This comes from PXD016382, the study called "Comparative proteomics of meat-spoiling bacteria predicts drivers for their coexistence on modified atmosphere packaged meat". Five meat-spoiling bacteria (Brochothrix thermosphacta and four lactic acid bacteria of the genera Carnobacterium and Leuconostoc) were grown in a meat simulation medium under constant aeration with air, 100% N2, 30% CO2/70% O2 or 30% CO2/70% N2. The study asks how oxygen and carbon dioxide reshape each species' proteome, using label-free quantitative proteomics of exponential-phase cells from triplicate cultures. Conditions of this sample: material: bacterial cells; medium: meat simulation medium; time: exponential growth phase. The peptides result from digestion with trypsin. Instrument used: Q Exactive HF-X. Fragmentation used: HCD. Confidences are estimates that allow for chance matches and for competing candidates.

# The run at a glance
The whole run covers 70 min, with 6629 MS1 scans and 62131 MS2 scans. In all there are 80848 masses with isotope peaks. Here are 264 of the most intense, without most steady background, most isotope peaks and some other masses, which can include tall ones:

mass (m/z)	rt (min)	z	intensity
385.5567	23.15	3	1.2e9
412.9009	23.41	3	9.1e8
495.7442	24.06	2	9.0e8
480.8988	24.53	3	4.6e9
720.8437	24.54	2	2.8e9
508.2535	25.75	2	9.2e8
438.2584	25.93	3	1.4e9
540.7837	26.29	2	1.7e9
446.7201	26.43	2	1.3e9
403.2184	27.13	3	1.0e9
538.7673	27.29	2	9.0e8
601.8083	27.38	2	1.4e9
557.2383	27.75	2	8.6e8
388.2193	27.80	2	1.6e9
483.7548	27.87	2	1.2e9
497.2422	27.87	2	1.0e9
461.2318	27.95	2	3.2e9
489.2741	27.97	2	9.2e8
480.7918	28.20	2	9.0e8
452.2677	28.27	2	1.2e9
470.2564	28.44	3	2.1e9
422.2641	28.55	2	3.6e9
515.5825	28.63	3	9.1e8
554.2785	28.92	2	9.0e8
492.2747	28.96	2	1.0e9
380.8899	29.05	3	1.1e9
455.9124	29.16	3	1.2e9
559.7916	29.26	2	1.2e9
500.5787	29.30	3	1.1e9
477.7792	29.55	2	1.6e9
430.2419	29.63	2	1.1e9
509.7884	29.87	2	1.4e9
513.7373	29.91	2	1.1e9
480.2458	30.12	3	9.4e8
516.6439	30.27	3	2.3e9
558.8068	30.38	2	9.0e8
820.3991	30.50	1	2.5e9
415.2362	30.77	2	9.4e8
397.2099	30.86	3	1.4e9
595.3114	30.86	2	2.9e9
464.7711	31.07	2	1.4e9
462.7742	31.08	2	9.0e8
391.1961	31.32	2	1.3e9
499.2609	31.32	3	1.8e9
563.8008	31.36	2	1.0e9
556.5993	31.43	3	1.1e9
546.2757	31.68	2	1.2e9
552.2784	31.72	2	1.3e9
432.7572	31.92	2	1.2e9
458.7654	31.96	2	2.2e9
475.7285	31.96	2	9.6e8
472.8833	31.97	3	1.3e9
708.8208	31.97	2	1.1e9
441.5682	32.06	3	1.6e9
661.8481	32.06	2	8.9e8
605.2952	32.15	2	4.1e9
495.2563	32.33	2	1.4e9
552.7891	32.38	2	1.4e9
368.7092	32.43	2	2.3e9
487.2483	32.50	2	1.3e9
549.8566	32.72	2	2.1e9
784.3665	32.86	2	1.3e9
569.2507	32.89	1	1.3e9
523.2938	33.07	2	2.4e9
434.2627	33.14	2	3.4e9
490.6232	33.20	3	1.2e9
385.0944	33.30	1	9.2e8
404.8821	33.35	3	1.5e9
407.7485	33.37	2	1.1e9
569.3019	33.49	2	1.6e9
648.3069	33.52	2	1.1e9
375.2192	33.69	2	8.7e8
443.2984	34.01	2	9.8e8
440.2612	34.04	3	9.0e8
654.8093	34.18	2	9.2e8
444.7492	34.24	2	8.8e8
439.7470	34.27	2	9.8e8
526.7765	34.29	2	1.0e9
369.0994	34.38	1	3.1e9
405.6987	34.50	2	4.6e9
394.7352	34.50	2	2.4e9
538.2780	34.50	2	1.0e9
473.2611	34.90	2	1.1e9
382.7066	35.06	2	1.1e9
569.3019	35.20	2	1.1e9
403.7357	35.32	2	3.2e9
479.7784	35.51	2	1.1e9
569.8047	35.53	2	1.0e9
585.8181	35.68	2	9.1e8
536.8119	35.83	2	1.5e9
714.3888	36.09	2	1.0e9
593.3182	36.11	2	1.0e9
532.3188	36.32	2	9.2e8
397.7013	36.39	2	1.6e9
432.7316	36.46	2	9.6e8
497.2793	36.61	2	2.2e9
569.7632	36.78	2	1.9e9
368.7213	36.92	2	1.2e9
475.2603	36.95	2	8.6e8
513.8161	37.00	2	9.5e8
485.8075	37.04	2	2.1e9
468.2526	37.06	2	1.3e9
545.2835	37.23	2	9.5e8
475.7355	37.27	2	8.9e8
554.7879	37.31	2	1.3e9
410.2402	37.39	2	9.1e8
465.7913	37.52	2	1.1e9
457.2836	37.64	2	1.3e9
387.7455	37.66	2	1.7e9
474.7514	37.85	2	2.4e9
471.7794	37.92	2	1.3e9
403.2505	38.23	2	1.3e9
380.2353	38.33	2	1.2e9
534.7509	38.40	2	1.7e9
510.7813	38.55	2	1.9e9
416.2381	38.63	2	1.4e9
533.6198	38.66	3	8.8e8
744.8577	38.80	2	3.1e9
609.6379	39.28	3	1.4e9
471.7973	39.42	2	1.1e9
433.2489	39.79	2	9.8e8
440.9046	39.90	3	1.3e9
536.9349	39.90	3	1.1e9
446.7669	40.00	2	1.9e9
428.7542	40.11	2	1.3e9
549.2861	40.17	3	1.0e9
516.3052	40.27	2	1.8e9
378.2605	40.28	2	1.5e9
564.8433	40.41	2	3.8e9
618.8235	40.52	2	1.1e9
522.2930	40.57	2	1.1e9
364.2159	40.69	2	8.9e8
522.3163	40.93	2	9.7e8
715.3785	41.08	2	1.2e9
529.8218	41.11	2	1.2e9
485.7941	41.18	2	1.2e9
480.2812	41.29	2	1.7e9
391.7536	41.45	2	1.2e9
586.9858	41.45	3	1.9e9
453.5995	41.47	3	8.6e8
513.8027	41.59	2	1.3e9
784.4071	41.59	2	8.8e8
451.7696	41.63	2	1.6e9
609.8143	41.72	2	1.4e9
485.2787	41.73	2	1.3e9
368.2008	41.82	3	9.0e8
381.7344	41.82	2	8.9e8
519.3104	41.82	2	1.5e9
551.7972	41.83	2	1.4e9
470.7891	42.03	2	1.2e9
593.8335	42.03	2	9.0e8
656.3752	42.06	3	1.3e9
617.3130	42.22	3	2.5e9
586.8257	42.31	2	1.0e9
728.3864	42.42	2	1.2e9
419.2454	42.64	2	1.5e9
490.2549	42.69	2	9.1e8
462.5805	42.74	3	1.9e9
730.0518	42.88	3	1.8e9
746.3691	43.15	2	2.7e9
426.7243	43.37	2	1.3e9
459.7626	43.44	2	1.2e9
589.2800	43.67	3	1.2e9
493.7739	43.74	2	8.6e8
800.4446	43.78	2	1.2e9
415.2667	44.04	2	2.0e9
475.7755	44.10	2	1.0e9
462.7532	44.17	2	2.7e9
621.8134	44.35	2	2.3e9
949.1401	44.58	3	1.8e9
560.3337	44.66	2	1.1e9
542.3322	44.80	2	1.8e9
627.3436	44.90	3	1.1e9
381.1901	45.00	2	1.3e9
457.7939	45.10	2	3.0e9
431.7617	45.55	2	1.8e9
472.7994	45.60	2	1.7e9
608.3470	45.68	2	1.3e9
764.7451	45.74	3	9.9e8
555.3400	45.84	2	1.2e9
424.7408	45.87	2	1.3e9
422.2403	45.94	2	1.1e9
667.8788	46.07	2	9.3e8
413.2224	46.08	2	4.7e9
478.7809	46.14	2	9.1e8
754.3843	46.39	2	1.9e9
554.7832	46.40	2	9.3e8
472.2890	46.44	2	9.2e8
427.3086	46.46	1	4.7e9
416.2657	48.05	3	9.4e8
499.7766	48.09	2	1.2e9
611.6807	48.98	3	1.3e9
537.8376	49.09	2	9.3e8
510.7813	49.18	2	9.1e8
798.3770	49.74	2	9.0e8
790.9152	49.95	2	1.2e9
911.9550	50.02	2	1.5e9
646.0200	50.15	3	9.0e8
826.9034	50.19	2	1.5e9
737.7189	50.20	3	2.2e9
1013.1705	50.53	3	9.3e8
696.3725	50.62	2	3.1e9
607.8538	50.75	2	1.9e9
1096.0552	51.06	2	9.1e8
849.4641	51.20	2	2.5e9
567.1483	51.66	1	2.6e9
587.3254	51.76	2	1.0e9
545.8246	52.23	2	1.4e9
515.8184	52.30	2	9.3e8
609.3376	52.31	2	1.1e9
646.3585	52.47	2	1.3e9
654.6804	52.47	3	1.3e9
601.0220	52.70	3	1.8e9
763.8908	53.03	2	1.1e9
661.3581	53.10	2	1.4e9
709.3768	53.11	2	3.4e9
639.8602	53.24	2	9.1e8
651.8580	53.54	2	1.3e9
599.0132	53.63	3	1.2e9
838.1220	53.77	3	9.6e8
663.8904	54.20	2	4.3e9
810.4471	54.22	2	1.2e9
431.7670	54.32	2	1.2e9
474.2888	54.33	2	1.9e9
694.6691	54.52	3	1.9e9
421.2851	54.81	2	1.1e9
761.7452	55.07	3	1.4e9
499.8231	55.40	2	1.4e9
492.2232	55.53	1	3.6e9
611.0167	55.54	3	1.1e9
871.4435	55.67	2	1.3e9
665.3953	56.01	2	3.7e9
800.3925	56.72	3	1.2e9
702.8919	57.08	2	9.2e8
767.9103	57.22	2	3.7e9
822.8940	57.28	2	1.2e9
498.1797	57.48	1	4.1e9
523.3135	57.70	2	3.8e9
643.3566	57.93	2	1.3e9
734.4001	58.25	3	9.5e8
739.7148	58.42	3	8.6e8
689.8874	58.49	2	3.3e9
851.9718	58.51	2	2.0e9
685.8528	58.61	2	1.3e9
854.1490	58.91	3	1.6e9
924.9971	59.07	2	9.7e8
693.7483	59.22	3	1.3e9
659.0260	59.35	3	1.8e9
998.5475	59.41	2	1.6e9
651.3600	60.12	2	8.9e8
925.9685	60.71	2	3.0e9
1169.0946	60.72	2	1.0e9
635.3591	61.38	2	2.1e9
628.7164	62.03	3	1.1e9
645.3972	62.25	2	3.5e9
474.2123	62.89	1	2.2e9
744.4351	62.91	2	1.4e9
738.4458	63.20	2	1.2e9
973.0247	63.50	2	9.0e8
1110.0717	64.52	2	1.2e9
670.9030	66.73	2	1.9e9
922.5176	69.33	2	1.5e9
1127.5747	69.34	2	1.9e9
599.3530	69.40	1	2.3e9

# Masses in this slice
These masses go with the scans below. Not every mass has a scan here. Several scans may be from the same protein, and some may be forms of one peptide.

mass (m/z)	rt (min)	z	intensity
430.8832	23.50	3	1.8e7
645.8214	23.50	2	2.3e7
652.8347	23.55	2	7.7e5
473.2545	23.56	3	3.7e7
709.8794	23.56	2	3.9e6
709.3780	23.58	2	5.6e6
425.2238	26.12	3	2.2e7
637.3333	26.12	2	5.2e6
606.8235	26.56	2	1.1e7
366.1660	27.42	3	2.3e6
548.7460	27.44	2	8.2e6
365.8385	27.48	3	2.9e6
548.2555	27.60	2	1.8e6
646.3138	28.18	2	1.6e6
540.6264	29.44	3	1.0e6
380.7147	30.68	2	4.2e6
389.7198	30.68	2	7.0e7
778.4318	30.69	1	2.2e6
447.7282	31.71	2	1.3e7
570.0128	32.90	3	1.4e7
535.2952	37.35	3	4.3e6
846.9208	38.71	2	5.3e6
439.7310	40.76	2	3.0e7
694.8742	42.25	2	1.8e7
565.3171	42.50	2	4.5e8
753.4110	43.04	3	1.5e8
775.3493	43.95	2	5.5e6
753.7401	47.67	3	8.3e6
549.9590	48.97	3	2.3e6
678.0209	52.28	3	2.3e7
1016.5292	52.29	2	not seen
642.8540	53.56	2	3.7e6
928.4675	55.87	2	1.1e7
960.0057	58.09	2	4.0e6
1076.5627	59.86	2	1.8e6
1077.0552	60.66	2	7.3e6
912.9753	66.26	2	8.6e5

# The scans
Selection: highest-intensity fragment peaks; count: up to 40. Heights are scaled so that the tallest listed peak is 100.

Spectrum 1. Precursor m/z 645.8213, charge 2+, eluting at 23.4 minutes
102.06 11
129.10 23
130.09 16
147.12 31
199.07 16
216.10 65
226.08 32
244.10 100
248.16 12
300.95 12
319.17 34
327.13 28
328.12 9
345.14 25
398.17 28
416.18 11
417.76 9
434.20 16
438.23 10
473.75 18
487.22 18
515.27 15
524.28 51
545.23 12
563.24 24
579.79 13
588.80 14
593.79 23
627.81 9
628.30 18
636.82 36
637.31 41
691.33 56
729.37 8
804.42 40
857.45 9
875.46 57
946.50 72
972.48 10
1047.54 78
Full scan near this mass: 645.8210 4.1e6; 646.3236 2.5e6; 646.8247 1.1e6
Candidate peptides: {"NETAAIKEDGDK": "near certain"}
Source protein: Large ribosomal subunit protein bL17 (rplQ, A0AAW9KBA1)
Ions assigned: immonium E = 102.06; y1-H2O = 129.10; y1-NH3 = 130.09; y1 = 147.12; a2 = 216.10; b2-H2O = 226.08; b2 = 244.10; y3 = 319.17; b3-H2O = 327.13; b3-NH3 = 328.12; b3 = 345.14; b4-H2O = 398.17; b4 = 416.18; y4 = 434.20; y8^2+ = 438.23; y9^2+ = 473.75; b5 = 487.22; y10-H2O^2+ = 515.27; y10^2+ = 524.28; y5-H2O = 545.23; y5 = 563.24; y11-H2O^2+ = 579.79; y11^2+ = 588.80; p-H2O^2+ = 636.82; p-NH3^2+ = 637.31; y6 = 691.33; y7 = 804.42; b8 = 857.45; y8 = 875.46; y9 = 946.50; b9 = 972.48; y10 = 1047.54

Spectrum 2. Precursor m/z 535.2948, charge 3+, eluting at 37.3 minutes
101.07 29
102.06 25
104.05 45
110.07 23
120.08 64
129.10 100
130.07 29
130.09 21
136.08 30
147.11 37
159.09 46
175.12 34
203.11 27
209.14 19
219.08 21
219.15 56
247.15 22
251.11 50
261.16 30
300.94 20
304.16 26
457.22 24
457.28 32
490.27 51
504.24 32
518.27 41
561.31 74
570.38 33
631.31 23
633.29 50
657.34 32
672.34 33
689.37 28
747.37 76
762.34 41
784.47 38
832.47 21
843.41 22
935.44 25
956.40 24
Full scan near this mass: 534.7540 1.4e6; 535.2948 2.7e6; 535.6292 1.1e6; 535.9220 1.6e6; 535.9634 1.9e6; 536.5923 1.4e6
Candidate peptides: {"SKQILVDMQATQNK": "near certain"}
Source protein: Peptidoglycan DD-metalloendopeptidase family protein (RAK27_03145, A0AAW9JQR9)
Ions assigned: immonium Q = 101.07; immonium M = 104.05; y1-H2O = 129.10; y1-NH3 = 130.09; y1 = 147.11; y2 = 261.16; b4 = 457.28; y4 = 490.27; y5 = 561.31; y6-NH3 = 672.34; y6 = 689.37; b7 = 784.47; y8 = 935.44

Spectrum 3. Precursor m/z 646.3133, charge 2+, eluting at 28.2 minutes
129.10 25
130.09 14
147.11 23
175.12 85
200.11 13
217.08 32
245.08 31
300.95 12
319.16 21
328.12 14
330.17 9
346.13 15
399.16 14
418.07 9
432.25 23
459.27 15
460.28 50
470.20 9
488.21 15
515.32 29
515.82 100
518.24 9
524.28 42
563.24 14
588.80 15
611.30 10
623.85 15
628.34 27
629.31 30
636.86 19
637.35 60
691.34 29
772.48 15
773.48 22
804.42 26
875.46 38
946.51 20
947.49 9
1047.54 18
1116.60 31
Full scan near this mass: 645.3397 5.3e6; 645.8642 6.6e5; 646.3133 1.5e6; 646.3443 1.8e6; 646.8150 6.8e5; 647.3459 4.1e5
Compared with scan 1, the neutral mass is about 0.98 Da heavier. Shared peaks include scan 1's y3, y5, y6, y7, y8, y10, y10^2+ and y11^2+. Moved by the same mass: scan 1's b2 to 245.08, b3 to 346.13, b5 to 488.21.
Candidate peptides: {"N[Deamidated]ETAAIKEDGDK": "near certain"}
Source protein: Large ribosomal subunit protein bL17 (rplQ, A0AAW9KBA1)
Ions assigned: y1-H2O = 129.10; y1-NH3 = 130.09; y1 = 147.11; a2 = 217.08; b2 = 245.08; y3 = 319.16; b3-H2O = 328.12; b3 = 346.13; b4-H2O = 399.16; b5-H2O = 470.20; b5 = 488.21; y10^2+ = 524.28; y5 = 563.24; y11^2+ = 588.80; y6 = 691.34; y7 = 804.42; y8 = 875.46; y10 = 1047.54

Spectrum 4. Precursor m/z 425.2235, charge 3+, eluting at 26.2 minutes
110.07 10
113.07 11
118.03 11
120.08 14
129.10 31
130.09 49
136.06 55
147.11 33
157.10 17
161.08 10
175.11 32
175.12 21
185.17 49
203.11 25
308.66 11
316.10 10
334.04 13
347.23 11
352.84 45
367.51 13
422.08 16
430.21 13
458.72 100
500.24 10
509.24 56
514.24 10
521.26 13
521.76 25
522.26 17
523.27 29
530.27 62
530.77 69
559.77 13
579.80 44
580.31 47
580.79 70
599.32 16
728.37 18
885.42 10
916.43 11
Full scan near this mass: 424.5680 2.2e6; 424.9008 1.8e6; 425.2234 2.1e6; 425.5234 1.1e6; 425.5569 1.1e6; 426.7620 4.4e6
Candidate peptides: {"IDQREDQLEK": "very likely"}
Source protein: Peptidoglycan DD-metalloendopeptidase family protein (RAK27_03145, A0AAW9JQR9)
Ions assigned: y1-NH3 = 130.09; y1 = 147.11; y8^2+ = 523.27; y9^2+ = 580.79; b7 = 885.42

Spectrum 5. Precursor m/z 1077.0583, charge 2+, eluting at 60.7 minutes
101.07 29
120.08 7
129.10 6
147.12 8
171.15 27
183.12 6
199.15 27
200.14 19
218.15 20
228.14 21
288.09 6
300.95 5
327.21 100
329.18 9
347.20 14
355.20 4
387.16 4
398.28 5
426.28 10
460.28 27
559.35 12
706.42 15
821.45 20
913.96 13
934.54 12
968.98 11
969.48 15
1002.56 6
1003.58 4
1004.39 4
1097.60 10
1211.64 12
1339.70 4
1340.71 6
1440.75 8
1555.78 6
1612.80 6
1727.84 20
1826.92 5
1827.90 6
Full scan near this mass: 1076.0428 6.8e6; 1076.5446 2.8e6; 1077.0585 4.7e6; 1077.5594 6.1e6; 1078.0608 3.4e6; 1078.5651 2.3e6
Candidate peptides: {"VVQVN[Deamidated]GDTQNYIDFVLEAK": "near certain"}
Source protein: Peptidoglycan DD-metalloendopeptidase family protein (RAK27_03145, A0AAW9JQR9)
Ions assigned: immonium Q = 101.07; immonium F = 120.08; y1-H2O = 129.10; y1 = 147.12; a2 = 171.15; b2 = 199.15; y2-H2O = 200.14; y2 = 218.15; VQ internal = 228.14; N[Deamidated]GD internal = 288.09; b3 = 327.21; y3-H2O = 329.18; y3 = 347.20; VN[Deamidated]GD internal = 387.16; a4 = 398.28; b4 = 426.28; y4 = 460.28; y5 = 559.35; y6 = 706.42; y7 = 821.45; y16^2+ = 913.96; y8 = 934.54; y17-H2O^2+ = 968.98; y17-NH3^2+ = 969.48; y9 = 1097.60; y10 = 1211.64; y11 = 1339.70; y11 isotope = 1340.71; y12 = 1440.75; y13 = 1555.78; y14 = 1612.80; y15 = 1727.84; y16 = 1826.92

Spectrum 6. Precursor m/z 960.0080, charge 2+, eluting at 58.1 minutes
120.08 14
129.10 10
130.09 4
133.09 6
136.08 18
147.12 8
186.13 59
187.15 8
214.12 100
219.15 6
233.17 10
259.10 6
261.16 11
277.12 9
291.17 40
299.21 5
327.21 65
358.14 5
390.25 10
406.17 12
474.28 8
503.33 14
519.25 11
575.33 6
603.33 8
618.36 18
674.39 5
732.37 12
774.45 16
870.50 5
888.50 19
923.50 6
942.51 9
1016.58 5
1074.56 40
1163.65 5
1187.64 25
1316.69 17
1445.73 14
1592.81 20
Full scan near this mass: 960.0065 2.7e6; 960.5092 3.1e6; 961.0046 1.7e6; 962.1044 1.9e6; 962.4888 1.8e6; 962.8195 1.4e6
Candidate peptides: {"NVIFEEIDANGVDLVGSK": "near certain"}
Source protein: Pentapeptide repeat-containing protein (RAK27_01560, A0AAW9K1Y5)
Ions assigned: immonium F = 120.08; y1-H2O = 129.10; y1-NH3 = 130.09; y1 = 147.12; a2 = 186.13; b2 = 214.12; IF-CO internal = 233.17; EE internal = 259.10; IF internal = 261.16; FE internal = 277.12; y3 = 291.17; a3 = 299.21; b3 = 327.21; DANG internal = 358.14; FEE internal = 406.17; b4 = 474.28; y5 = 503.33; IFEE internal = 519.25; a5 = 575.33; b5 = 603.33; y6 = 618.36; b6 = 732.37; y8 = 774.45; y9 = 888.50; y10-NH3 = 942.51; y11 = 1074.56; y12 = 1187.64; y13 = 1316.69; y14 = 1445.73; y15 = 1592.81

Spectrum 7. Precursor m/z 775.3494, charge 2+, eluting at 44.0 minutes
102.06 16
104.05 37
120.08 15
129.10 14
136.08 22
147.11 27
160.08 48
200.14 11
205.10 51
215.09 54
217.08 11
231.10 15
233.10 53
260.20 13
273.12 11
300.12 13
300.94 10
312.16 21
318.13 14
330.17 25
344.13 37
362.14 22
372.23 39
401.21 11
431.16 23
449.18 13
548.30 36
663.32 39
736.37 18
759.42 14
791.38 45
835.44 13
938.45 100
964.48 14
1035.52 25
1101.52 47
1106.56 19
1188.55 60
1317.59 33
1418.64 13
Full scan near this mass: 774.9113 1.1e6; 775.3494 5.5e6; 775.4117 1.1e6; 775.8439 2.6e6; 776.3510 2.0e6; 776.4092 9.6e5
Candidate peptides: {"MTESYFQDC[Carbamidomethyl]QLK": "near certain"}
Source protein: Pentapeptide repeat-containing protein (RAK27_01560, A0AAW9K1Y5)
Ions assigned: immonium E = 102.06; immonium M = 104.05; immonium F = 120.08; y1-H2O = 129.10; immonium Y = 136.08; y1 = 147.11; a2 = 205.10; b2-H2O = 215.09; ES internal = 217.08; b2 = 233.10; y2 = 260.20; TES-H2O internal = 300.12; TES internal = 318.13; b3-H2O = 344.13; b3 = 362.14; b4-H2O = 431.16; b4 = 449.18; y4 = 548.30; y5 = 663.32; y6 = 791.38; y7 = 938.45; y8 = 1101.52; y9 = 1188.55; y10 = 1317.59; y11 = 1418.64
Looks chimeric with: LSELAAEVSNYPQK (2+), giving b3 = 330.17; y3 = 372.23; y6 = 736.37; y7 = 835.44; y8 = 964.48; y9 = 1035.52; y10 = 1106.56

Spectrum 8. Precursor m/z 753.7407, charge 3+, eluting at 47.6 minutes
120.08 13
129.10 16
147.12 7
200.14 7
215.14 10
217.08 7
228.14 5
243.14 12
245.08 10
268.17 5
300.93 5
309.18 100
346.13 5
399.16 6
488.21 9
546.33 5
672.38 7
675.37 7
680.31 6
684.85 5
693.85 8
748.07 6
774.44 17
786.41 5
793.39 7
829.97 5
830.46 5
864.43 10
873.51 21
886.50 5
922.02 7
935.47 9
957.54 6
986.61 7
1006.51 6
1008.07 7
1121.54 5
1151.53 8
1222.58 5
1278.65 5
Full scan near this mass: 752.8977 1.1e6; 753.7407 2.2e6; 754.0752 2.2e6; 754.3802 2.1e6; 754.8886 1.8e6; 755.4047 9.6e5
Against scan 3, the neutral mass is about 967.59 Da heavier. Shared peaks include that scan's b2, b3, b5 and y1. Moved by the same mass, divided by the ion's charge: that scan's y10^2+ to 1008.07 (y19^2+ here).
Candidate peptides: {"N[Deamidated]ETAAIKEDGDKIVVESALQK": "near certain"}
Source protein: Large ribosomal subunit protein bL17 (rplQ, A0AAW9KBA1)
Ions assigned: y1-H2O = 129.10; y1 = 147.12; a2 = 217.08; b2 = 245.08; b3 = 346.13; b4-H2O = 399.16; b5 = 488.21; y5 = 546.33; y19^3+ = 672.38; y6 = 675.37; b13-H2O^2+ = 684.85; b13^2+ = 693.85; y7 = 774.44; y15^2+ = 829.97; y8 = 873.51; y16^2+ = 886.50; y17^2+ = 922.02; y18^2+ = 957.54; y9 = 986.61; y19^2+ = 1008.07

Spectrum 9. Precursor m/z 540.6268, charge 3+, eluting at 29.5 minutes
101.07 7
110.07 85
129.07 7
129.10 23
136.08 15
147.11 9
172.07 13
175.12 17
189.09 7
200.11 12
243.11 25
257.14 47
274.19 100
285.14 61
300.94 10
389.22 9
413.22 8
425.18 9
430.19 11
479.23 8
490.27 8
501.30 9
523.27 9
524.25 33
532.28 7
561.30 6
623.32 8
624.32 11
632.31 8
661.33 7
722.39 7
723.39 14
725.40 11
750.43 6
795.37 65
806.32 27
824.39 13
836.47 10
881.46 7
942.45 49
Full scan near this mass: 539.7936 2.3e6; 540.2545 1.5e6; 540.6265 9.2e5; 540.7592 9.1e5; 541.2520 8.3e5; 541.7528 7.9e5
Against scan 2, the neutral mass is about 16.00 Da heavier. Shared peaks include that scan's y1, y4 and y5.
Candidate peptides: {"SKQILVDM[Oxidation]QATQNK": "very likely"}
Source protein: Peptidoglycan DD-metalloendopeptidase family protein (RAK27_03145, A0AAW9JQR9)
Ions assigned: y1 = 147.11; y3 = 389.22; y4 = 490.27; y5 = 561.30

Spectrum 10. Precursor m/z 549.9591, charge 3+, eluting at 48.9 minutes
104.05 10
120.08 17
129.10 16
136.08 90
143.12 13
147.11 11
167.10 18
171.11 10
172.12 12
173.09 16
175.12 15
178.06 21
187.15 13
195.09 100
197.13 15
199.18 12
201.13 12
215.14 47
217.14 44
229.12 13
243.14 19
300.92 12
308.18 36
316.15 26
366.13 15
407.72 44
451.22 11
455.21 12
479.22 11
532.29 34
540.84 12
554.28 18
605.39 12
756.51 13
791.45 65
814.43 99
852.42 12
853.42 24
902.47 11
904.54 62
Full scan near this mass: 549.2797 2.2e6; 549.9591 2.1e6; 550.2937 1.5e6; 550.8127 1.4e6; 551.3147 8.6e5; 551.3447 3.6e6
Candidate peptides: {"ELYSDIIPGYHVNK": "toss-up"}
Source protein: MmcQ/YjbR family DNA-binding protein (RAK27_09420, A0AAW9JQX5), if the peptide is right
Ions assigned: immonium Y = 136.08; y1 = 147.11; a2 = 215.14; b2 = 243.14; y7^2+ = 407.72; y7 = 814.43

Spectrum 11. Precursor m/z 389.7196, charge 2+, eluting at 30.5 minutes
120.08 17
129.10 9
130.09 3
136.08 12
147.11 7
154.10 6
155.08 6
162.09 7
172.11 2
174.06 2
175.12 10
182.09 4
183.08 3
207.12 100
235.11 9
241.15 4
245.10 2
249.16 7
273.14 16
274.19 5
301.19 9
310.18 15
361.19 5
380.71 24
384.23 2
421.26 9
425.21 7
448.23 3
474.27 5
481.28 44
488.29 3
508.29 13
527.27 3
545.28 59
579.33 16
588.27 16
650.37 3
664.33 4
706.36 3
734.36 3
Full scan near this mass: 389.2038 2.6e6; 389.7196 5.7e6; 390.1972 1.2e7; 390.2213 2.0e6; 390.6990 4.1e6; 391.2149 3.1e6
Candidate peptides: {"QAASFVR": "near certain"}
Source protein: Large ribosomal subunit protein bL17 (rplQ, A0AAW9KBA1)
Ions assigned: immonium F = 120.08; a2 = 172.11; y1 = 175.12; b2-H2O = 182.09; b2-NH3 = 183.08; y2 = 274.19; p-H2O^2+ = 380.71; y3 = 421.26; y4 = 508.29; y5 = 579.33; y6 = 650.37

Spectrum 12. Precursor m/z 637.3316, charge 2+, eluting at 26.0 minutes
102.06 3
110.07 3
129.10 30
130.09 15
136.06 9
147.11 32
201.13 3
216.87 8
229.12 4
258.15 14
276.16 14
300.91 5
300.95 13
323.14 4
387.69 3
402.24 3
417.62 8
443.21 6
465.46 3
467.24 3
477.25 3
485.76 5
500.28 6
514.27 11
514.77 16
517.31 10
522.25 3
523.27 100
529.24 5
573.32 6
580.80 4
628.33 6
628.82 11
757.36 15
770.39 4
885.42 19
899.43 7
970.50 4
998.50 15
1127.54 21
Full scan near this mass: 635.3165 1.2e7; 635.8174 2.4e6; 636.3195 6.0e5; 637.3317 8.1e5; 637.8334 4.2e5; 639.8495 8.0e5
The same neutral mass as scan 4, at another charge and at about the same time. The peaks in common include that scan's b7, y1 and y8^2+.
Candidate peptides: {"IDQREDQLEK": "near certain"}
Source protein: Peptidoglycan DD-metalloendopeptidase family protein (RAK27_03145, A0AAW9JQR9)
Ions assigned: immonium E = 102.06; y1-H2O = 129.10; y1-NH3 = 130.09; y1 = 147.11; a2 = 201.13; b2 = 229.12; y2-H2O = 258.15; y2 = 276.16; b7^2+ = 443.21; y4-NH3 = 500.28; y8-H2O^2+ = 514.27; y8-NH3^2+ = 514.77; y4 = 517.31; y8^2+ = 523.27; DQRE internal = 529.24; p-H2O^2+ = 628.33; p-NH3^2+ = 628.82; b6 = 757.36; b7 = 885.42; a8 = 970.50; b8 = 998.50; b9 = 1127.54

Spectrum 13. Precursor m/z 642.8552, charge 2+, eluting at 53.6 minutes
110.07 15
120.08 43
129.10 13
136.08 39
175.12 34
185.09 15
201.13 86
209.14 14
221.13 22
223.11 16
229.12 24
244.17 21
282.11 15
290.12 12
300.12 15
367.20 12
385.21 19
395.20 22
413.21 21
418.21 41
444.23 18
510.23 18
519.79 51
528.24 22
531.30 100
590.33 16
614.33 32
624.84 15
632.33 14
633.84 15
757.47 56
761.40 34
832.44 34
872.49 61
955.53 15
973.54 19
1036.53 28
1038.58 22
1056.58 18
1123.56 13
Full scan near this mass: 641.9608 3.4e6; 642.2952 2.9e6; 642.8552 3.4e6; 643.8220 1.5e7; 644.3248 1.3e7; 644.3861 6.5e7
Candidate peptides: {"DLT[Dehydrated]TDLIINER": "toss-up", "DLTT[Dehydrated]DLIINER": "long shot"}
Same sequence; the site is what is uncertain.
Source protein: Large ribosomal subunit protein bL17 (rplQ, A0AAW9KBA1)
Ions assigned under the best match: y1 = 175.12; T[Dehydrated]T internal = 185.09; a2 = 201.13; b2 = 229.12; T[Dehydrated]TD-H2O internal = 282.11; T[Dehydrated]TD internal = 300.12; a4 = 385.21; b4-H2O = 395.20; b4 = 413.21; y3 = 418.21; b5-H2O = 510.23; y9-H2O^2+ = 519.79; b5 = 528.24; y4 = 531.30; p-H2O^2+ = 633.84; y6 = 757.47; y7 = 872.49; y8-H2O = 955.53; y8 = 973.54; y9-H2O = 1038.58; y9 = 1056.58

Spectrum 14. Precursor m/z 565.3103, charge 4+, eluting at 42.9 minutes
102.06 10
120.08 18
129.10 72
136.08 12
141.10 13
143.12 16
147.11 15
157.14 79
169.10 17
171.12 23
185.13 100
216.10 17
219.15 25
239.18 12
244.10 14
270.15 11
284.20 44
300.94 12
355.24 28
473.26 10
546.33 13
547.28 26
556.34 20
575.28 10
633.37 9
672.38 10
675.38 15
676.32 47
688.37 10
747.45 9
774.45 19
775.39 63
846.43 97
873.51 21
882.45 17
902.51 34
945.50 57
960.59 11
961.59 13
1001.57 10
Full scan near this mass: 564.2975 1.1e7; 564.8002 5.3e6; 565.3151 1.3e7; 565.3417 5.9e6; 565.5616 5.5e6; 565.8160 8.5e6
Against scan 8, the neutral mass is about 0.99 Da lighter. The peaks in common include that scan's y1, y5, y6, y7, y8 and y19^3+. Shifted by that mass: scan 8's b2 to 244.10.
Candidate peptides: {"NETAAIKEDGDKIVVESALQK": "very likely"}
Source protein: Large ribosomal subunit protein bL17 (rplQ, A0AAW9KBA1)
Ions assigned: immonium E = 102.06; y1-H2O = 129.10; y1 = 147.11; a2 = 216.10; b2 = 244.10; y5 = 546.33; y19^3+ = 672.38; y6 = 675.38; y7 = 774.45; y8 = 873.51
Looks chimeric with: ALVAVEGDIDK (2+), giving b2 = 185.13; b3 = 284.20; b4 = 355.24; y5 = 547.28; y6 = 676.32; y7 = 775.39; y8 = 846.43; y9 = 945.50

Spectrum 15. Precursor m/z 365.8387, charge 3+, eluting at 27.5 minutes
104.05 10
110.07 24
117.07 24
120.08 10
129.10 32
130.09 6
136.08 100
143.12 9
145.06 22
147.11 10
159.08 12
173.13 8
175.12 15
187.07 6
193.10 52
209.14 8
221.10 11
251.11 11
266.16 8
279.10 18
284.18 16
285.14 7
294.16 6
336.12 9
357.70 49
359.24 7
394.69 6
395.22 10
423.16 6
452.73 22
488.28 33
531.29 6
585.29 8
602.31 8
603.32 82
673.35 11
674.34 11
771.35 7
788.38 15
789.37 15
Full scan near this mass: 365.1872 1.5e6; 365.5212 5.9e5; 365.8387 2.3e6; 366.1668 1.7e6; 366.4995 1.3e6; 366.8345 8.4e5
Candidate peptides: {"SGYDANGFHK": "near certain"}
Source protein: Peptidoglycan DD-metalloendopeptidase family protein (RAK27_03145, A0AAW9JQR9)
Ions assigned: immonium H = 110.07; a2 = 117.07; immonium F = 120.08; y1-H2O = 129.10; y1-NH3 = 130.09; immonium Y = 136.08; b2 = 145.06; y1 = 147.11; y2-H2O = 266.16; y2 = 284.18; GYD internal = 336.12; y7^2+ = 394.69; b4 = 423.16; y5-NH3 = 585.29; y5 = 602.31; y6 = 673.35; y7-NH3 = 771.35; y7 = 788.38

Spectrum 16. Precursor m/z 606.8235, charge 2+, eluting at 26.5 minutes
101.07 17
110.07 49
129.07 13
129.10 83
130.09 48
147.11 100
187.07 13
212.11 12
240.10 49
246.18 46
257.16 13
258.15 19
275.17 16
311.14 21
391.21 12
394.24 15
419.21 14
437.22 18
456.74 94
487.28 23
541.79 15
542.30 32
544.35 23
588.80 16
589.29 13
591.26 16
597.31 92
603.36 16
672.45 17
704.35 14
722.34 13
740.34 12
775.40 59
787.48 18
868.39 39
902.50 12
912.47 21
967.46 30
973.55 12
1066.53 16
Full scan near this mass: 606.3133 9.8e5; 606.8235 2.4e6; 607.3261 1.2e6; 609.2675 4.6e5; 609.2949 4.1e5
Candidate peptides: {"[Gln->pyro-Glu]-QQADDKAQVVK": "near certain"}
Source protein: Peptidoglycan DD-metalloendopeptidase family protein (RAK27_03145, A0AAW9JQR9)
Ions assigned: immonium Q = 101.07; y1-H2O = 129.10; y1-NH3 = 130.09; y1 = 147.11; AD internal = 187.07; a2 = 212.11; b2 = 240.10; y2 = 246.18; b3 = 311.14; y7^2+ = 394.24; y9^2+ = 487.28; y10-H2O^2+ = 542.30; y5 = 544.35; y6 = 672.45; b7 = 740.34; y7 = 787.48; b8 = 868.39; y8 = 902.50; b9 = 967.46; y9 = 973.55; b10 = 1066.53

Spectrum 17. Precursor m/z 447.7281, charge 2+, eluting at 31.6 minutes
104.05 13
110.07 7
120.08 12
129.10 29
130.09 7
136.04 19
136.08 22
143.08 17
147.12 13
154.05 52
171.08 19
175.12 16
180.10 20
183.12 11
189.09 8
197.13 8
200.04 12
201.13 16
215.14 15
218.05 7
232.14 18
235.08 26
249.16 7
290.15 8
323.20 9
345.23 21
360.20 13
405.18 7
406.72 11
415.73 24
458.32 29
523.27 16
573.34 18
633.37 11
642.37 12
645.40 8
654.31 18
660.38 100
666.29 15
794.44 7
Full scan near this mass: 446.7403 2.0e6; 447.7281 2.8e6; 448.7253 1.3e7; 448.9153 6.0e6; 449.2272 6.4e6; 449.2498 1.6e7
Candidate peptides: {"SM[Oxidation]SDIIGR": "near certain"}
Source protein: Peptidoglycan DD-metalloendopeptidase family protein (RAK27_03145, A0AAW9JQR9)
Ions assigned: immonium M = 104.05; b2-CH4SO = 171.08; y1 = 175.12; y2 = 232.14; b2 = 235.08; y3 = 345.23; p-CH4SO^2+ = 415.73; y4 = 458.32; y5 = 573.34; y6-H2O = 642.37; y6 = 660.38

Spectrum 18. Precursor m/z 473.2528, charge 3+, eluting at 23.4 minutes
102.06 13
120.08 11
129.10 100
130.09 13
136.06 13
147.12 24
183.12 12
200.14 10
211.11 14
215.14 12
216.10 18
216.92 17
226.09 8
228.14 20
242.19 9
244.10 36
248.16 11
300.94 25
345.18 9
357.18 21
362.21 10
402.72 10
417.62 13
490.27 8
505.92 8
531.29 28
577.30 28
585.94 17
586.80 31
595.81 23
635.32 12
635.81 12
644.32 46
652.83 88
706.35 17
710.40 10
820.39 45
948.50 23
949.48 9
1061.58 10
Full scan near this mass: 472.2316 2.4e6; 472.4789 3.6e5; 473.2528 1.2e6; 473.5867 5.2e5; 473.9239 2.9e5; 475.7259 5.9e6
Candidate peptides: {"INELKNESQNTK": "near certain"}
Source protein: Peptidoglycan DD-metalloendopeptidase family protein (RAK27_03145, A0AAW9JQR9)
Ions assigned: immonium E = 102.06; y1-H2O = 129.10; y1-NH3 = 130.09; y1 = 147.12; a2 = 200.14; b2-NH3 = 211.11; SQ internal = 216.10; NE-H2O internal = 226.09; b2 = 228.14; LK internal = 242.19; NE internal = 244.10; y2 = 248.16; y3-NH3 = 345.18; b3 = 357.18; y3 = 362.21; y4 = 490.27; y9^2+ = 531.29; y5 = 577.30; y10-H2O^2+ = 586.80; y10^2+ = 595.81; y11-NH3^2+ = 644.32; y11^2+ = 652.83; y6 = 706.35; y7 = 820.39; y8 = 948.50; y9 = 1061.58

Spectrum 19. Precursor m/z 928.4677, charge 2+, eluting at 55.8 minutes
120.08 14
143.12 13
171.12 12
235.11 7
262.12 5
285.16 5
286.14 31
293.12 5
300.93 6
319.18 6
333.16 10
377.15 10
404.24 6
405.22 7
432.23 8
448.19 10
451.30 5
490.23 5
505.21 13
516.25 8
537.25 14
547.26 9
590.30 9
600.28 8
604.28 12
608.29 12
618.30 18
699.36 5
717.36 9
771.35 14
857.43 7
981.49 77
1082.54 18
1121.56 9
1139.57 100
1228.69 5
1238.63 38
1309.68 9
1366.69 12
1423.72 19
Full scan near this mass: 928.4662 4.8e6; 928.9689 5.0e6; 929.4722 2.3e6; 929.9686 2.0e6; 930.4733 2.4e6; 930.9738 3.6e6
Candidate peptides: {"GIDFGGAVGTPIYASMSGR": "near certain"}
Source protein: Peptidoglycan DD-metalloendopeptidase family protein (RAK27_03145, A0AAW9JQR9)
Ions assigned: immonium F = 120.08; a2 = 143.12; b2 = 171.12; YA internal = 235.11; FGG internal = 262.12; GGAV internal = 285.16; b3 = 286.14; y3 = 319.18; FGGA internal = 333.16; DFGG internal = 377.15; b5 = 490.23; y5 = 537.25; b6 = 547.26; a7 = 590.30; b7-H2O = 600.28; y6 = 608.29; b7 = 618.30; b8-H2O = 699.36; b8 = 717.36; y7 = 771.35; b10-H2O = 857.43; y9 = 981.49; y10 = 1082.54; y11-H2O = 1121.56; y11 = 1139.57; y12 = 1238.63; y13 = 1309.68; y14 = 1366.69; y15 = 1423.72

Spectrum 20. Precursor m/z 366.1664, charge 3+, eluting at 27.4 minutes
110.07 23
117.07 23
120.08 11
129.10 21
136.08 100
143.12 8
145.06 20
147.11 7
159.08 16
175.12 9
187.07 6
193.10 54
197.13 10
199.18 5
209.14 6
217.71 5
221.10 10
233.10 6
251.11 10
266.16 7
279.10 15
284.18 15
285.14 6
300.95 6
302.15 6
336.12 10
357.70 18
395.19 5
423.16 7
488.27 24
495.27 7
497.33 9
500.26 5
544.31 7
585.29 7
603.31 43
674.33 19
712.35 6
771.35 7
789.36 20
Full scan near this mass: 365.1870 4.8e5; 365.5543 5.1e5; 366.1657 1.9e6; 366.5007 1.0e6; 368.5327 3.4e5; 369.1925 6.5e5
Compared with scan 15, the neutral mass is about 0.98 Da heavier. The peaks in common include that scan's b2, b4, y1 and y2. Moved by the same mass, divided by the ion's charge: that scan's y6 to 674.33, y7 to 789.36, y7^2+ to 395.19.
Candidate peptides: {"SGYDAN[Deamidated]GFHK": "near certain"}
Source protein: Peptidoglycan DD-metalloendopeptidase family protein (RAK27_03145, A0AAW9JQR9)
Ions assigned: immonium H = 110.07; a2 = 117.07; immonium F = 120.08; y1-H2O = 129.10; immonium Y = 136.08; b2 = 145.06; y1 = 147.11; DA-CO internal = 159.08; DA internal = 187.07; GY-CO internal = 193.10; GY internal = 221.10; YD-CO internal = 251.11; y2-H2O = 266.16; YD internal = 279.10; y2 = 284.18; FH internal = 285.14; y5^2+ = 302.15; GYD internal = 336.12; y7^2+ = 395.19; b4 = 423.16; y4 = 488.27; y6 = 674.33; y7-H2O = 771.35; y7 = 789.36

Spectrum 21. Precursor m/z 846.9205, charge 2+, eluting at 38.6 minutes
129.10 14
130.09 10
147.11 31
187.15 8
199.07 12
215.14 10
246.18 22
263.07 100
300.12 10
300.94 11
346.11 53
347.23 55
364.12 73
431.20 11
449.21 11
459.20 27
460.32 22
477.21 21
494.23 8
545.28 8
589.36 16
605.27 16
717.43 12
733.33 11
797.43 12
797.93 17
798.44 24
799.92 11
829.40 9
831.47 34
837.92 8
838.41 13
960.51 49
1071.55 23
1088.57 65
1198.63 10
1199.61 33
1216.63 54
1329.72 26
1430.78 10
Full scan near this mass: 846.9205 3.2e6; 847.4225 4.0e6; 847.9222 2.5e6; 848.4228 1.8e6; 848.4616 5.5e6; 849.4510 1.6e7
Candidate peptides: {"M[Oxidation]DTLQQENQELTVK": "near certain"}
Source protein: Peptidoglycan DD-metalloendopeptidase family protein (RAK27_03145, A0AAW9JQR9)
Ions assigned: y1-H2O = 129.10; y1-NH3 = 130.09; y1 = 147.11; TL-CO internal = 187.15; b2-CH4SO = 199.07; TL internal = 215.14; y2 = 246.18; b2 = 263.07; b3-CH4SO = 300.12; b3-H2O = 346.11; y3 = 347.23; b3 = 364.12; a4 = 449.21; b4-H2O = 459.20; y4 = 460.32; b4 = 477.21; y5 = 589.36; b5 = 605.27; y6 = 717.43; b6 = 733.33; y7 = 831.47; p-NH3^2+ = 838.41; y8 = 960.51; y9-NH3 = 1071.55; y9 = 1088.57; y10-H2O = 1198.63; y10-NH3 = 1199.61; y10 = 1216.63; y11 = 1329.72; y12 = 1430.78

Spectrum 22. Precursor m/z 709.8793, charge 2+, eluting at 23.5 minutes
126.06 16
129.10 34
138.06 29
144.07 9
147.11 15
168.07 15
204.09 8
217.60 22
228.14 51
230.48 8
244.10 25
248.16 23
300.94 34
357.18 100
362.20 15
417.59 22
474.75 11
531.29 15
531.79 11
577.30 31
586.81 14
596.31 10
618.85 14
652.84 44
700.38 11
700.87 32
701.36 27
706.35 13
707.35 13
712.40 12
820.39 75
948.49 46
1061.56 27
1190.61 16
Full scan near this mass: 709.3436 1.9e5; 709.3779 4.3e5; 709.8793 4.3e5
Candidate peptides: {"INELKNESQNTK selected as M+1": "near certain"}
Source protein: Peptidoglycan DD-metalloendopeptidase family protein (RAK27_03145, A0AAW9JQR9)
Ions assigned: y1-H2O = 129.10; y1 = 147.11; b2 = 228.14; NE internal = 244.10; y2 = 248.16; b3 = 357.18; y3 = 362.20; y8^2+ = 474.75; y9^2+ = 531.29; y5 = 577.30; y10-H2O^2+ = 586.81; y11^2+ = 652.84; p-H2O^2+ = 700.38; p-NH3^2+ = 700.87; y6 = 706.35; y6 isotope = 707.35; b6 = 712.40; y7 = 820.39; y8 = 948.49; y9 = 1061.56; y10 = 1190.61

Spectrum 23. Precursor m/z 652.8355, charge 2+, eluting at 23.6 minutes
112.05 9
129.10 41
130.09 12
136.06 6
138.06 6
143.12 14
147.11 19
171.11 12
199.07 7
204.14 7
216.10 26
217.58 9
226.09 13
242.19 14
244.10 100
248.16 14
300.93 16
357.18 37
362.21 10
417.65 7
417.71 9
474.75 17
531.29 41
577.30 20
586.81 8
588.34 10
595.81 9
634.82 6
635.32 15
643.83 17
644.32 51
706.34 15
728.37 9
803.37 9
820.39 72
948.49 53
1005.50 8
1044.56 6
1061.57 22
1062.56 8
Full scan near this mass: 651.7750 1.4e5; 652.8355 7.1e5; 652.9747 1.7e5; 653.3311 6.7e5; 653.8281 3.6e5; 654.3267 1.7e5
Compared with scan 18, this peptide measures about 113.08 Da lighter. The two peak together, so the shorter may have broken off the longer in the ion source. Recurring here: scan 18's y3, y5, y6, y7, y8, y9, y9^2+ and y10^2+. Shifted by that mass: scan 18's b3 to 244.10 (b2 here).
Candidate peptides: {"NELKNESQNTK": "near certain"}
Source protein: Peptidoglycan DD-metalloendopeptidase family protein (RAK27_03145, A0AAW9JQR9)
Ions assigned: y1-H2O = 129.10; y1-NH3 = 130.09; y1 = 147.11; a2 = 216.10; b2-H2O = 226.09; LK internal = 242.19; b2 = 244.10; y2 = 248.16; b3 = 357.18; y3 = 362.21; y8^2+ = 474.75; y9^2+ = 531.29; y5 = 577.30; y10-H2O^2+ = 586.81; y10^2+ = 595.81; p-H2O^2+ = 643.83; p-NH3^2+ = 644.32; y6 = 706.34; b6 = 728.37; y7-NH3 = 803.37; y7 = 820.39; y8 = 948.49; y9 = 1061.57

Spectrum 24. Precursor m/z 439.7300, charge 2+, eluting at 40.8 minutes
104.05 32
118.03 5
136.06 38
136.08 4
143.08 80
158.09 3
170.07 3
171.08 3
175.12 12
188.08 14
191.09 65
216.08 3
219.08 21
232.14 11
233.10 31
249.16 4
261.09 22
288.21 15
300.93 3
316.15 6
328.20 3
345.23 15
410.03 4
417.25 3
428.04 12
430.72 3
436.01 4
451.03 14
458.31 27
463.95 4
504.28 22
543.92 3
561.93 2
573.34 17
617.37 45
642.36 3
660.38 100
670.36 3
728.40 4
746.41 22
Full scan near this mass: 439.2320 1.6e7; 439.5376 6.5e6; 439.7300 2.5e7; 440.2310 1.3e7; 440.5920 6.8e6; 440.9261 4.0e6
Against scan 17, the neutral mass is about 16.00 Da lighter. The peaks in common include that scan's y1, y2, y3, y4, y5 and y6. Moved by the same mass: scan 17's b2 to 219.08.
Candidate peptides: {"SMSDIIGR": "near certain"}
Source protein: Peptidoglycan DD-metalloendopeptidase family protein (RAK27_03145, A0AAW9JQR9)
Ions assigned: immonium M = 104.05; y1-NH3 = 158.09; y1 = 175.12; a2 = 191.09; b2 = 219.08; y2 = 232.14; SDI internal = 316.15; y3-NH3 = 328.20; y3 = 345.23; p-H2O^2+ = 430.72; y4 = 458.31; y5 = 573.34; y6-H2O = 642.36; y6 = 660.38

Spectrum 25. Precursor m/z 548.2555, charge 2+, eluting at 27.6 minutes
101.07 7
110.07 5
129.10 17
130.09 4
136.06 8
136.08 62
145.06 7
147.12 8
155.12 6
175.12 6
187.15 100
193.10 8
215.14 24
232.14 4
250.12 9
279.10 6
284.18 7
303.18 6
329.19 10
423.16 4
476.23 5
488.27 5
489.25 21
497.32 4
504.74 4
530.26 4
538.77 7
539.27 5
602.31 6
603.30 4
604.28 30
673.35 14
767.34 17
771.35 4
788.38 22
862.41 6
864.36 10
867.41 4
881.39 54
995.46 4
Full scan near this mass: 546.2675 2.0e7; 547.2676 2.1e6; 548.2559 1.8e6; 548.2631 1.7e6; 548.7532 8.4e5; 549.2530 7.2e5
The same neutral mass as scan 15, at another charge and at about the same time. Shared peaks include scan 15's b2, b4, y1, y2, y5, y6 and y7.
Candidate peptides: {"SGYDANGFHK": "near certain"}
Source protein: Peptidoglycan DD-metalloendopeptidase family protein (RAK27_03145, A0AAW9JQR9)
Ions assigned: immonium H = 110.07; y1-H2O = 129.10; y1-NH3 = 130.09; immonium Y = 136.08; b2 = 145.06; y1 = 147.12; y2 = 284.18; b4 = 423.16; y8^2+ = 476.23; y4 = 488.27; y9^2+ = 504.74; y5 = 602.31; y6 = 673.35; y7-NH3 = 771.35; y7 = 788.38

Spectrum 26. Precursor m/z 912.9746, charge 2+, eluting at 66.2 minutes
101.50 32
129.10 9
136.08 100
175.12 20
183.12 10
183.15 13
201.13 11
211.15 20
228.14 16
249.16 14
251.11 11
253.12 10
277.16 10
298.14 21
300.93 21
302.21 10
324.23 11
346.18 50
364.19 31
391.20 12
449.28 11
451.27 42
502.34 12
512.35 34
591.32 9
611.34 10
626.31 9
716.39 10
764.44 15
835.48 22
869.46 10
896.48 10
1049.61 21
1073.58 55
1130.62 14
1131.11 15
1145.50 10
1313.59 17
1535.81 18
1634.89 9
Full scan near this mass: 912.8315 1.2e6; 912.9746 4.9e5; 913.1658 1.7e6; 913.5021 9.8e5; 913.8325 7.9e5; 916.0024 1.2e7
Candidate peptides: {"TAQDGGMGNVVDPAPLLGL": "toss-up"}
Source protein: Peptidoglycan DD-metalloendopeptidase family protein (RAK27_03145, A0AAW9JQR9), if the peptide is right
Ions assigned: y3 = 302.21; y5 = 512.35; b12 = 1145.50; b14 = 1313.59

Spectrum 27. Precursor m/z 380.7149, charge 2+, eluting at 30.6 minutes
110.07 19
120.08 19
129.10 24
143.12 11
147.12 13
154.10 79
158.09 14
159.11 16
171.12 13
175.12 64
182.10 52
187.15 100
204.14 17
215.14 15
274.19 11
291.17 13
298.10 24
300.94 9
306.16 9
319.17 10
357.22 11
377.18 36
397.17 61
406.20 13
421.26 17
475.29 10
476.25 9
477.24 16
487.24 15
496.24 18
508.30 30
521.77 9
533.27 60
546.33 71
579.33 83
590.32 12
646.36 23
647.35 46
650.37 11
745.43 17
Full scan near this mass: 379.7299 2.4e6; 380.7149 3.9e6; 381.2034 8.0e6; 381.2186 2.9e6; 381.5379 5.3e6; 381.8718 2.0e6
Candidate peptides: no peptide assigned

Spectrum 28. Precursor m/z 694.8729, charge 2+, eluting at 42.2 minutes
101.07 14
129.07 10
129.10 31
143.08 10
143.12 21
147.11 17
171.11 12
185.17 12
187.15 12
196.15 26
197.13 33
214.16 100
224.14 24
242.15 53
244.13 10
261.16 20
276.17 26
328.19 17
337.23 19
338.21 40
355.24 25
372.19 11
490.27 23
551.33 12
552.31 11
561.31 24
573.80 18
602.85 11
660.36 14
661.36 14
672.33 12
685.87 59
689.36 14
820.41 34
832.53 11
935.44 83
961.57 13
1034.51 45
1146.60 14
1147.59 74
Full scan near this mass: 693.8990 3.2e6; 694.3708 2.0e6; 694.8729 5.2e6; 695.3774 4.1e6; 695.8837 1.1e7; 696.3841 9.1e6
Relative to scan 2, the neutral mass is about 215.13 Da lighter. Recurring here: scan 2's y1, y2, y4, y5, y6 and y8. Moved by the same mass: that scan's b4 to 242.15 (b2 here).
Candidate peptides: {"QILVDMQATQNK": "near certain"}
Source protein: Peptidoglycan DD-metalloendopeptidase family protein (RAK27_03145, A0AAW9JQR9)
Ions assigned: a1 = 101.07; y1-H2O = 129.10; y1 = 147.11; a2 = 214.16; b2-H2O = 224.14; b2 = 242.15; y2-NH3 = 244.13; y2 = 261.16; LVD internal = 328.19; b3-H2O = 337.23; b3-NH3 = 338.21; b3 = 355.24; y3-NH3 = 372.19; y4 = 490.27; b5-H2O = 551.33; b5-NH3 = 552.31; y5 = 561.31; y6-NH3 = 672.33; p-H2O^2+ = 685.87; y6 = 689.36; y7 = 820.41; y8 = 935.44; y9 = 1034.51; y10 = 1147.59

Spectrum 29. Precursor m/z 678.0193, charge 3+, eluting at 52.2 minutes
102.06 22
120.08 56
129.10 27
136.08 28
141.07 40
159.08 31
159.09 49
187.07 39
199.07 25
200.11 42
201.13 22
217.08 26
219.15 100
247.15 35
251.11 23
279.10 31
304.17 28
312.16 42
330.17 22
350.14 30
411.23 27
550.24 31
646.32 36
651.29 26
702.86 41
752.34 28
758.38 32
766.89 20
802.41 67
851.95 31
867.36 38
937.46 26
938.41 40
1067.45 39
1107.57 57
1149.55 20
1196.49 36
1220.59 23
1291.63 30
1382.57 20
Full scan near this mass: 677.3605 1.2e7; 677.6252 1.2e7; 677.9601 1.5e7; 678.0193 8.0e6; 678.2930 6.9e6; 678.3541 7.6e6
Candidate peptides: {"ESIVAQIAADTATAEGDKNK": "very likely"}
Source protein: Peptidoglycan DD-metalloendopeptidase family protein (RAK27_03145, A0AAW9JQR9)
Ions assigned: a1 = 102.06; y1-H2O = 129.10; b2-H2O = 199.07; b2 = 217.08; b3-H2O = 312.16; b3 = 330.17; b4-H2O = 411.23; y13^2+ = 646.32; y14^2+ = 702.86; y15-NH3^2+ = 758.38; y15^2+ = 766.89; y16^2+ = 802.41; y17^2+ = 851.95; y11 = 1149.55; y12 = 1220.59; y13 = 1291.63

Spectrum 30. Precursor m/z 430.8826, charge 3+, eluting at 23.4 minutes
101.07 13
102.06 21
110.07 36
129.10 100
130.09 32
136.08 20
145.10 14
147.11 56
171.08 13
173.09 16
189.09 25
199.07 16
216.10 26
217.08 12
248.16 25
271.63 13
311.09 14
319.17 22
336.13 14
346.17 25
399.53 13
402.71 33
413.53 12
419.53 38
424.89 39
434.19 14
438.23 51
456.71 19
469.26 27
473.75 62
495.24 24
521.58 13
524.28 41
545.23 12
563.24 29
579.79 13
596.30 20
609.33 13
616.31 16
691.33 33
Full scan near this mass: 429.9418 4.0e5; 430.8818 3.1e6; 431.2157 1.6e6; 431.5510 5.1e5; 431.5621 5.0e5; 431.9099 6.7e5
Same neutral mass as scan 1, at another charge and at about the same time. Shared peaks include scan 1's y1, y3, y4, y5, y6, y8^2+, y9^2+ and y10^2+.
Candidate peptides: {"NETAAIKEDGDK": "near certain"}
Source protein: Large ribosomal subunit protein bL17 (rplQ, A0AAW9KBA1)
Ions assigned: immonium E = 102.06; y1-H2O = 129.10; y1-NH3 = 130.09; TA-CO internal = 145.10; y1 = 147.11; TA internal = 173.09; a2 = 216.10; y3 = 319.17; y6^2+ = 346.17; y7^2+ = 402.71; y4 = 434.19; y8^2+ = 438.23; y9^2+ = 473.75; y10^2+ = 524.28; y5-H2O = 545.23; y5 = 563.24; y11-H2O^2+ = 579.79; y6 = 691.33

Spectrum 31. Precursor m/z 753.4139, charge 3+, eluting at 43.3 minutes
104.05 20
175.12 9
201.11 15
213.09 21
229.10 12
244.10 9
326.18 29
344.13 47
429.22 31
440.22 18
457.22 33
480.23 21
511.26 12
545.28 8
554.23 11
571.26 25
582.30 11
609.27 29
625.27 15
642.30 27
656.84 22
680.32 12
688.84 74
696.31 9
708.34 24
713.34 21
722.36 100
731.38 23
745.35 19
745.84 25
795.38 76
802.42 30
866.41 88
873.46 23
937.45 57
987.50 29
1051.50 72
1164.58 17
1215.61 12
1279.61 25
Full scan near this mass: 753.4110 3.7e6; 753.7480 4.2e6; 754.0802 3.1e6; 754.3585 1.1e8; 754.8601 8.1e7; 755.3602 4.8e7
Candidate peptides: {"NETAAIKEDGDKIVVESALQK": "toss-up", "FLEDPKGSFGKAENIHTIVR": "long shot"}
More than one sequence is compatible with the scan.
Source protein: Large ribosomal subunit protein bL17 (rplQ, A0AAW9KBA1), if the peptide is right
Ions assigned under the best match: b2 = 244.10; b8^2+ = 429.22; b6-H2O = 582.30

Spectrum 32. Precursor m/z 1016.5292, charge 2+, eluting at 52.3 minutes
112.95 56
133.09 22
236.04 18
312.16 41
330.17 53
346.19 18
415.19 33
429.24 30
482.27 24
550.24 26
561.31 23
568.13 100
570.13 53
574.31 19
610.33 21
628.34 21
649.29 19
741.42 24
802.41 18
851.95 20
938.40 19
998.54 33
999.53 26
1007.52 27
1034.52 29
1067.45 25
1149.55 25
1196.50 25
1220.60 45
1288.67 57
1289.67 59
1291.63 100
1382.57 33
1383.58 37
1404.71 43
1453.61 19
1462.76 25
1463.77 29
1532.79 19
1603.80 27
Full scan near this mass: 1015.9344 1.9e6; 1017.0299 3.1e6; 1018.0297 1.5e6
Same neutral mass as scan 29, at another charge and at about the same time. Recurring here: that scan's b3, y11, y12, y13, y16^2+ and y17^2+.
Candidate peptides: {"ESIVAQIAADTATAEGDKNK": "very likely"}
Source protein: Peptidoglycan DD-metalloendopeptidase family protein (RAK27_03145, A0AAW9JQR9)
Ions assigned: b3-H2O = 312.16; b3 = 330.17; b4 = 429.24; b5-H2O = 482.27; y5 = 561.31; b6-H2O = 610.33; b6 = 628.34; b7 = 741.42; y16^2+ = 802.41; y17^2+ = 851.95; p-H2O^2+ = 1007.52; y10 = 1034.52; y11 = 1149.55; y12 = 1220.60; y13 = 1291.63; y14 = 1404.71; y15 = 1532.79; y16 = 1603.80

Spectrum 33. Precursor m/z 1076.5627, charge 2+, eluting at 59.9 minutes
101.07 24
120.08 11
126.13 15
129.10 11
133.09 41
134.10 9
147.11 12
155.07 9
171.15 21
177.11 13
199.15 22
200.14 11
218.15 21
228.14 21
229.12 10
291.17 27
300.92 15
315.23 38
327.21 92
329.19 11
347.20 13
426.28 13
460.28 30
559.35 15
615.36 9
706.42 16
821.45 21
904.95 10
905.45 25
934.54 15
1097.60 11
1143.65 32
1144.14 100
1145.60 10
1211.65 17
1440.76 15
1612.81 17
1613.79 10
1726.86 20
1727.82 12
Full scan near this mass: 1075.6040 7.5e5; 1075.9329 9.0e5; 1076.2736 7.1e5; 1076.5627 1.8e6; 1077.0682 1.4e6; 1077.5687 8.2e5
Relative to scan 5, the neutral mass is about 0.99 Da lighter. Shared peaks include that scan's y5, y6, y7, y8, y9, y10, y12 and y14. Shifted by that mass: scan 5's y15 to 1726.86.
Candidate peptides: {"VVQVNGDTQNYIDFVLEAK": "near certain"}
Source protein: Peptidoglycan DD-metalloendopeptidase family protein (RAK27_03145, A0AAW9JQR9)
Ions assigned: immonium Q = 101.07; immonium F = 120.08; y1-H2O = 129.10; y1 = 147.11; a2 = 171.15; b2 = 199.15; y2-H2O = 200.14; y2 = 218.15; VQ internal = 228.14; ID internal = 229.12; b3 = 327.21; y3-H2O = 329.19; y3 = 347.20; b4 = 426.28; y4 = 460.28; y5 = 559.35; y6 = 706.42; y7 = 821.45; y16-NH3^2+ = 904.95; y8 = 934.54; y9 = 1097.60; y10 = 1211.65; y12 = 1440.76; y14 = 1612.81; y15 = 1726.86

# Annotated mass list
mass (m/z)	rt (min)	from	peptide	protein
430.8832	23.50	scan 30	NETAAIKEDGDK	rplQ
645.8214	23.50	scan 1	NETAAIKEDGDK	rplQ
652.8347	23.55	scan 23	NELKNESQNTK	Peptidoglycan DD-metalloendopeptidase family protein (A0AAW9JQR9)
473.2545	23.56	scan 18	INELKNESQNTK	Peptidoglycan DD-metalloendopeptidase family protein (A0AAW9JQR9)
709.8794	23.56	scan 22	INELKNESQNTK selected as M+1	Peptidoglycan DD-metalloendopeptidase family protein (A0AAW9JQR9)
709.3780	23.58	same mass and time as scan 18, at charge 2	INELKNESQNTK	Peptidoglycan DD-metalloendopeptidase family protein (A0AAW9JQR9)
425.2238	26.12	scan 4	IDQREDQLEK	Peptidoglycan DD-metalloendopeptidase family protein (A0AAW9JQR9)
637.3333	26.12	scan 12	IDQREDQLEK	Peptidoglycan DD-metalloendopeptidase family protein (A0AAW9JQR9)
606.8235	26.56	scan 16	[Gln->pyro-Glu]-QQADDKAQVVK	Peptidoglycan DD-metalloendopeptidase family protein (A0AAW9JQR9)
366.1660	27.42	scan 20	SGYDAN[Deamidated]GFHK	Peptidoglycan DD-metalloendopeptidase family protein (A0AAW9JQR9)
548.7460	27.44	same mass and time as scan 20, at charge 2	SGYDAN[Deamidated]GFHK	Peptidoglycan DD-metalloendopeptidase family protein (A0AAW9JQR9)
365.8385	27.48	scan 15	SGYDANGFHK	Peptidoglycan DD-metalloendopeptidase family protein (A0AAW9JQR9)
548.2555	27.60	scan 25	SGYDANGFHK	Peptidoglycan DD-metalloendopeptidase family protein (A0AAW9JQR9)
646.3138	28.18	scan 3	N[Deamidated]ETAAIKEDGDK	rplQ
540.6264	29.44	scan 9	SKQILVDM[Oxidation]QATQNK	Peptidoglycan DD-metalloendopeptidase family protein (A0AAW9JQR9)
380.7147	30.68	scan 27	unknown	-
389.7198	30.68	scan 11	QAASFVR	rplQ
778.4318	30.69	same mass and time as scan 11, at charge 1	QAASFVR	rplQ
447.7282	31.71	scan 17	SM[Oxidation]SDIIGR	Peptidoglycan DD-metalloendopeptidase family protein (A0AAW9JQR9)
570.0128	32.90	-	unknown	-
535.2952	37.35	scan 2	SKQILVDMQATQNK	Peptidoglycan DD-metalloendopeptidase family protein (A0AAW9JQR9)
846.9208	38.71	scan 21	M[Oxidation]DTLQQENQELTVK	Peptidoglycan DD-metalloendopeptidase family protein (A0AAW9JQR9)
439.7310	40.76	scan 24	SMSDIIGR	Peptidoglycan DD-metalloendopeptidase family protein (A0AAW9JQR9)
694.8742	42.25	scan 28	QILVDMQATQNK	Peptidoglycan DD-metalloendopeptidase family protein (A0AAW9JQR9)
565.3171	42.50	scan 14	NETAAIKEDGDKIVVESALQK	rplQ
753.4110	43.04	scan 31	NETAAIKEDGDKIVVESALQK (only a guess)	rplQ, if the peptide is right
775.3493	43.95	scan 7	MTESYFQDC[Carbamidomethyl]QLK	Pentapeptide repeat-containing protein (A0AAW9K1Y5)
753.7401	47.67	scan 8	N[Deamidated]ETAAIKEDGDKIVVESALQK	rplQ
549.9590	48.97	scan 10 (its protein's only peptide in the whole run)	ELYSDIIPGYHVNK (uncertain)	MmcQ/YjbR family DNA-binding protein (A0AAW9JQX5), if the peptide is right (rests on one peptide)
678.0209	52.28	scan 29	ESIVAQIAADTATAEGDKNK	Peptidoglycan DD-metalloendopeptidase family protein (A0AAW9JQR9)
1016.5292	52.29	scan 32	ESIVAQIAADTATAEGDKNK	Peptidoglycan DD-metalloendopeptidase family protein (A0AAW9JQR9)
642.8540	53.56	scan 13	DLT[Dehydrated]TDLIINER (site uncertain)	rplQ
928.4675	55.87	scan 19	GIDFGGAVGTPIYASMSGR	Peptidoglycan DD-metalloendopeptidase family protein (A0AAW9JQR9)
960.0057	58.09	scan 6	NVIFEEIDANGVDLVGSK	Pentapeptide repeat-containing protein (A0AAW9K1Y5)
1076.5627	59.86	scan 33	VVQVNGDTQNYIDFVLEAK	Peptidoglycan DD-metalloendopeptidase family protein (A0AAW9JQR9)
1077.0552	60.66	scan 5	VVQVN[Deamidated]GDTQNYIDFVLEAK	Peptidoglycan DD-metalloendopeptidase family protein (A0AAW9JQR9)
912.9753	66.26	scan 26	TAQDGGMGNVVDPAPLLGL (uncertain)	Peptidoglycan DD-metalloendopeptidase family protein (A0AAW9JQR9), if the peptide is right

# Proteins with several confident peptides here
- Scans 1, 3, 8, 11, 13, 14 and 30: 4 peptides of Large ribosomal subunit protein bL17 (rplQ, A0AAW9KBA1). These scans cover residues 19-29 and 61-88 of its 126 residues. Scan 31 may belong here too.
- Scans 2, 4, 5, 9, 12, 15, 16, 17, 18, 19, 20, 21, 22, 23, 24, 25, 28, 29, 32 and 33: 12 peptides of Peptidoglycan DD-metalloendopeptidase family protein (RAK27_03145, A0AAW9JQR9). These scans cover residues 41-52, 69-106, 110-136, 153-163, 197-216 and 306-334 of its 422 residues. Scan 26 may belong here too.
- Scans 6 and 7: 2 peptides of Pentapeptide repeat-containing protein (RAK27_01560, A0AAW9K1Y5). These scans cover residues 134-163 of its 207 residues.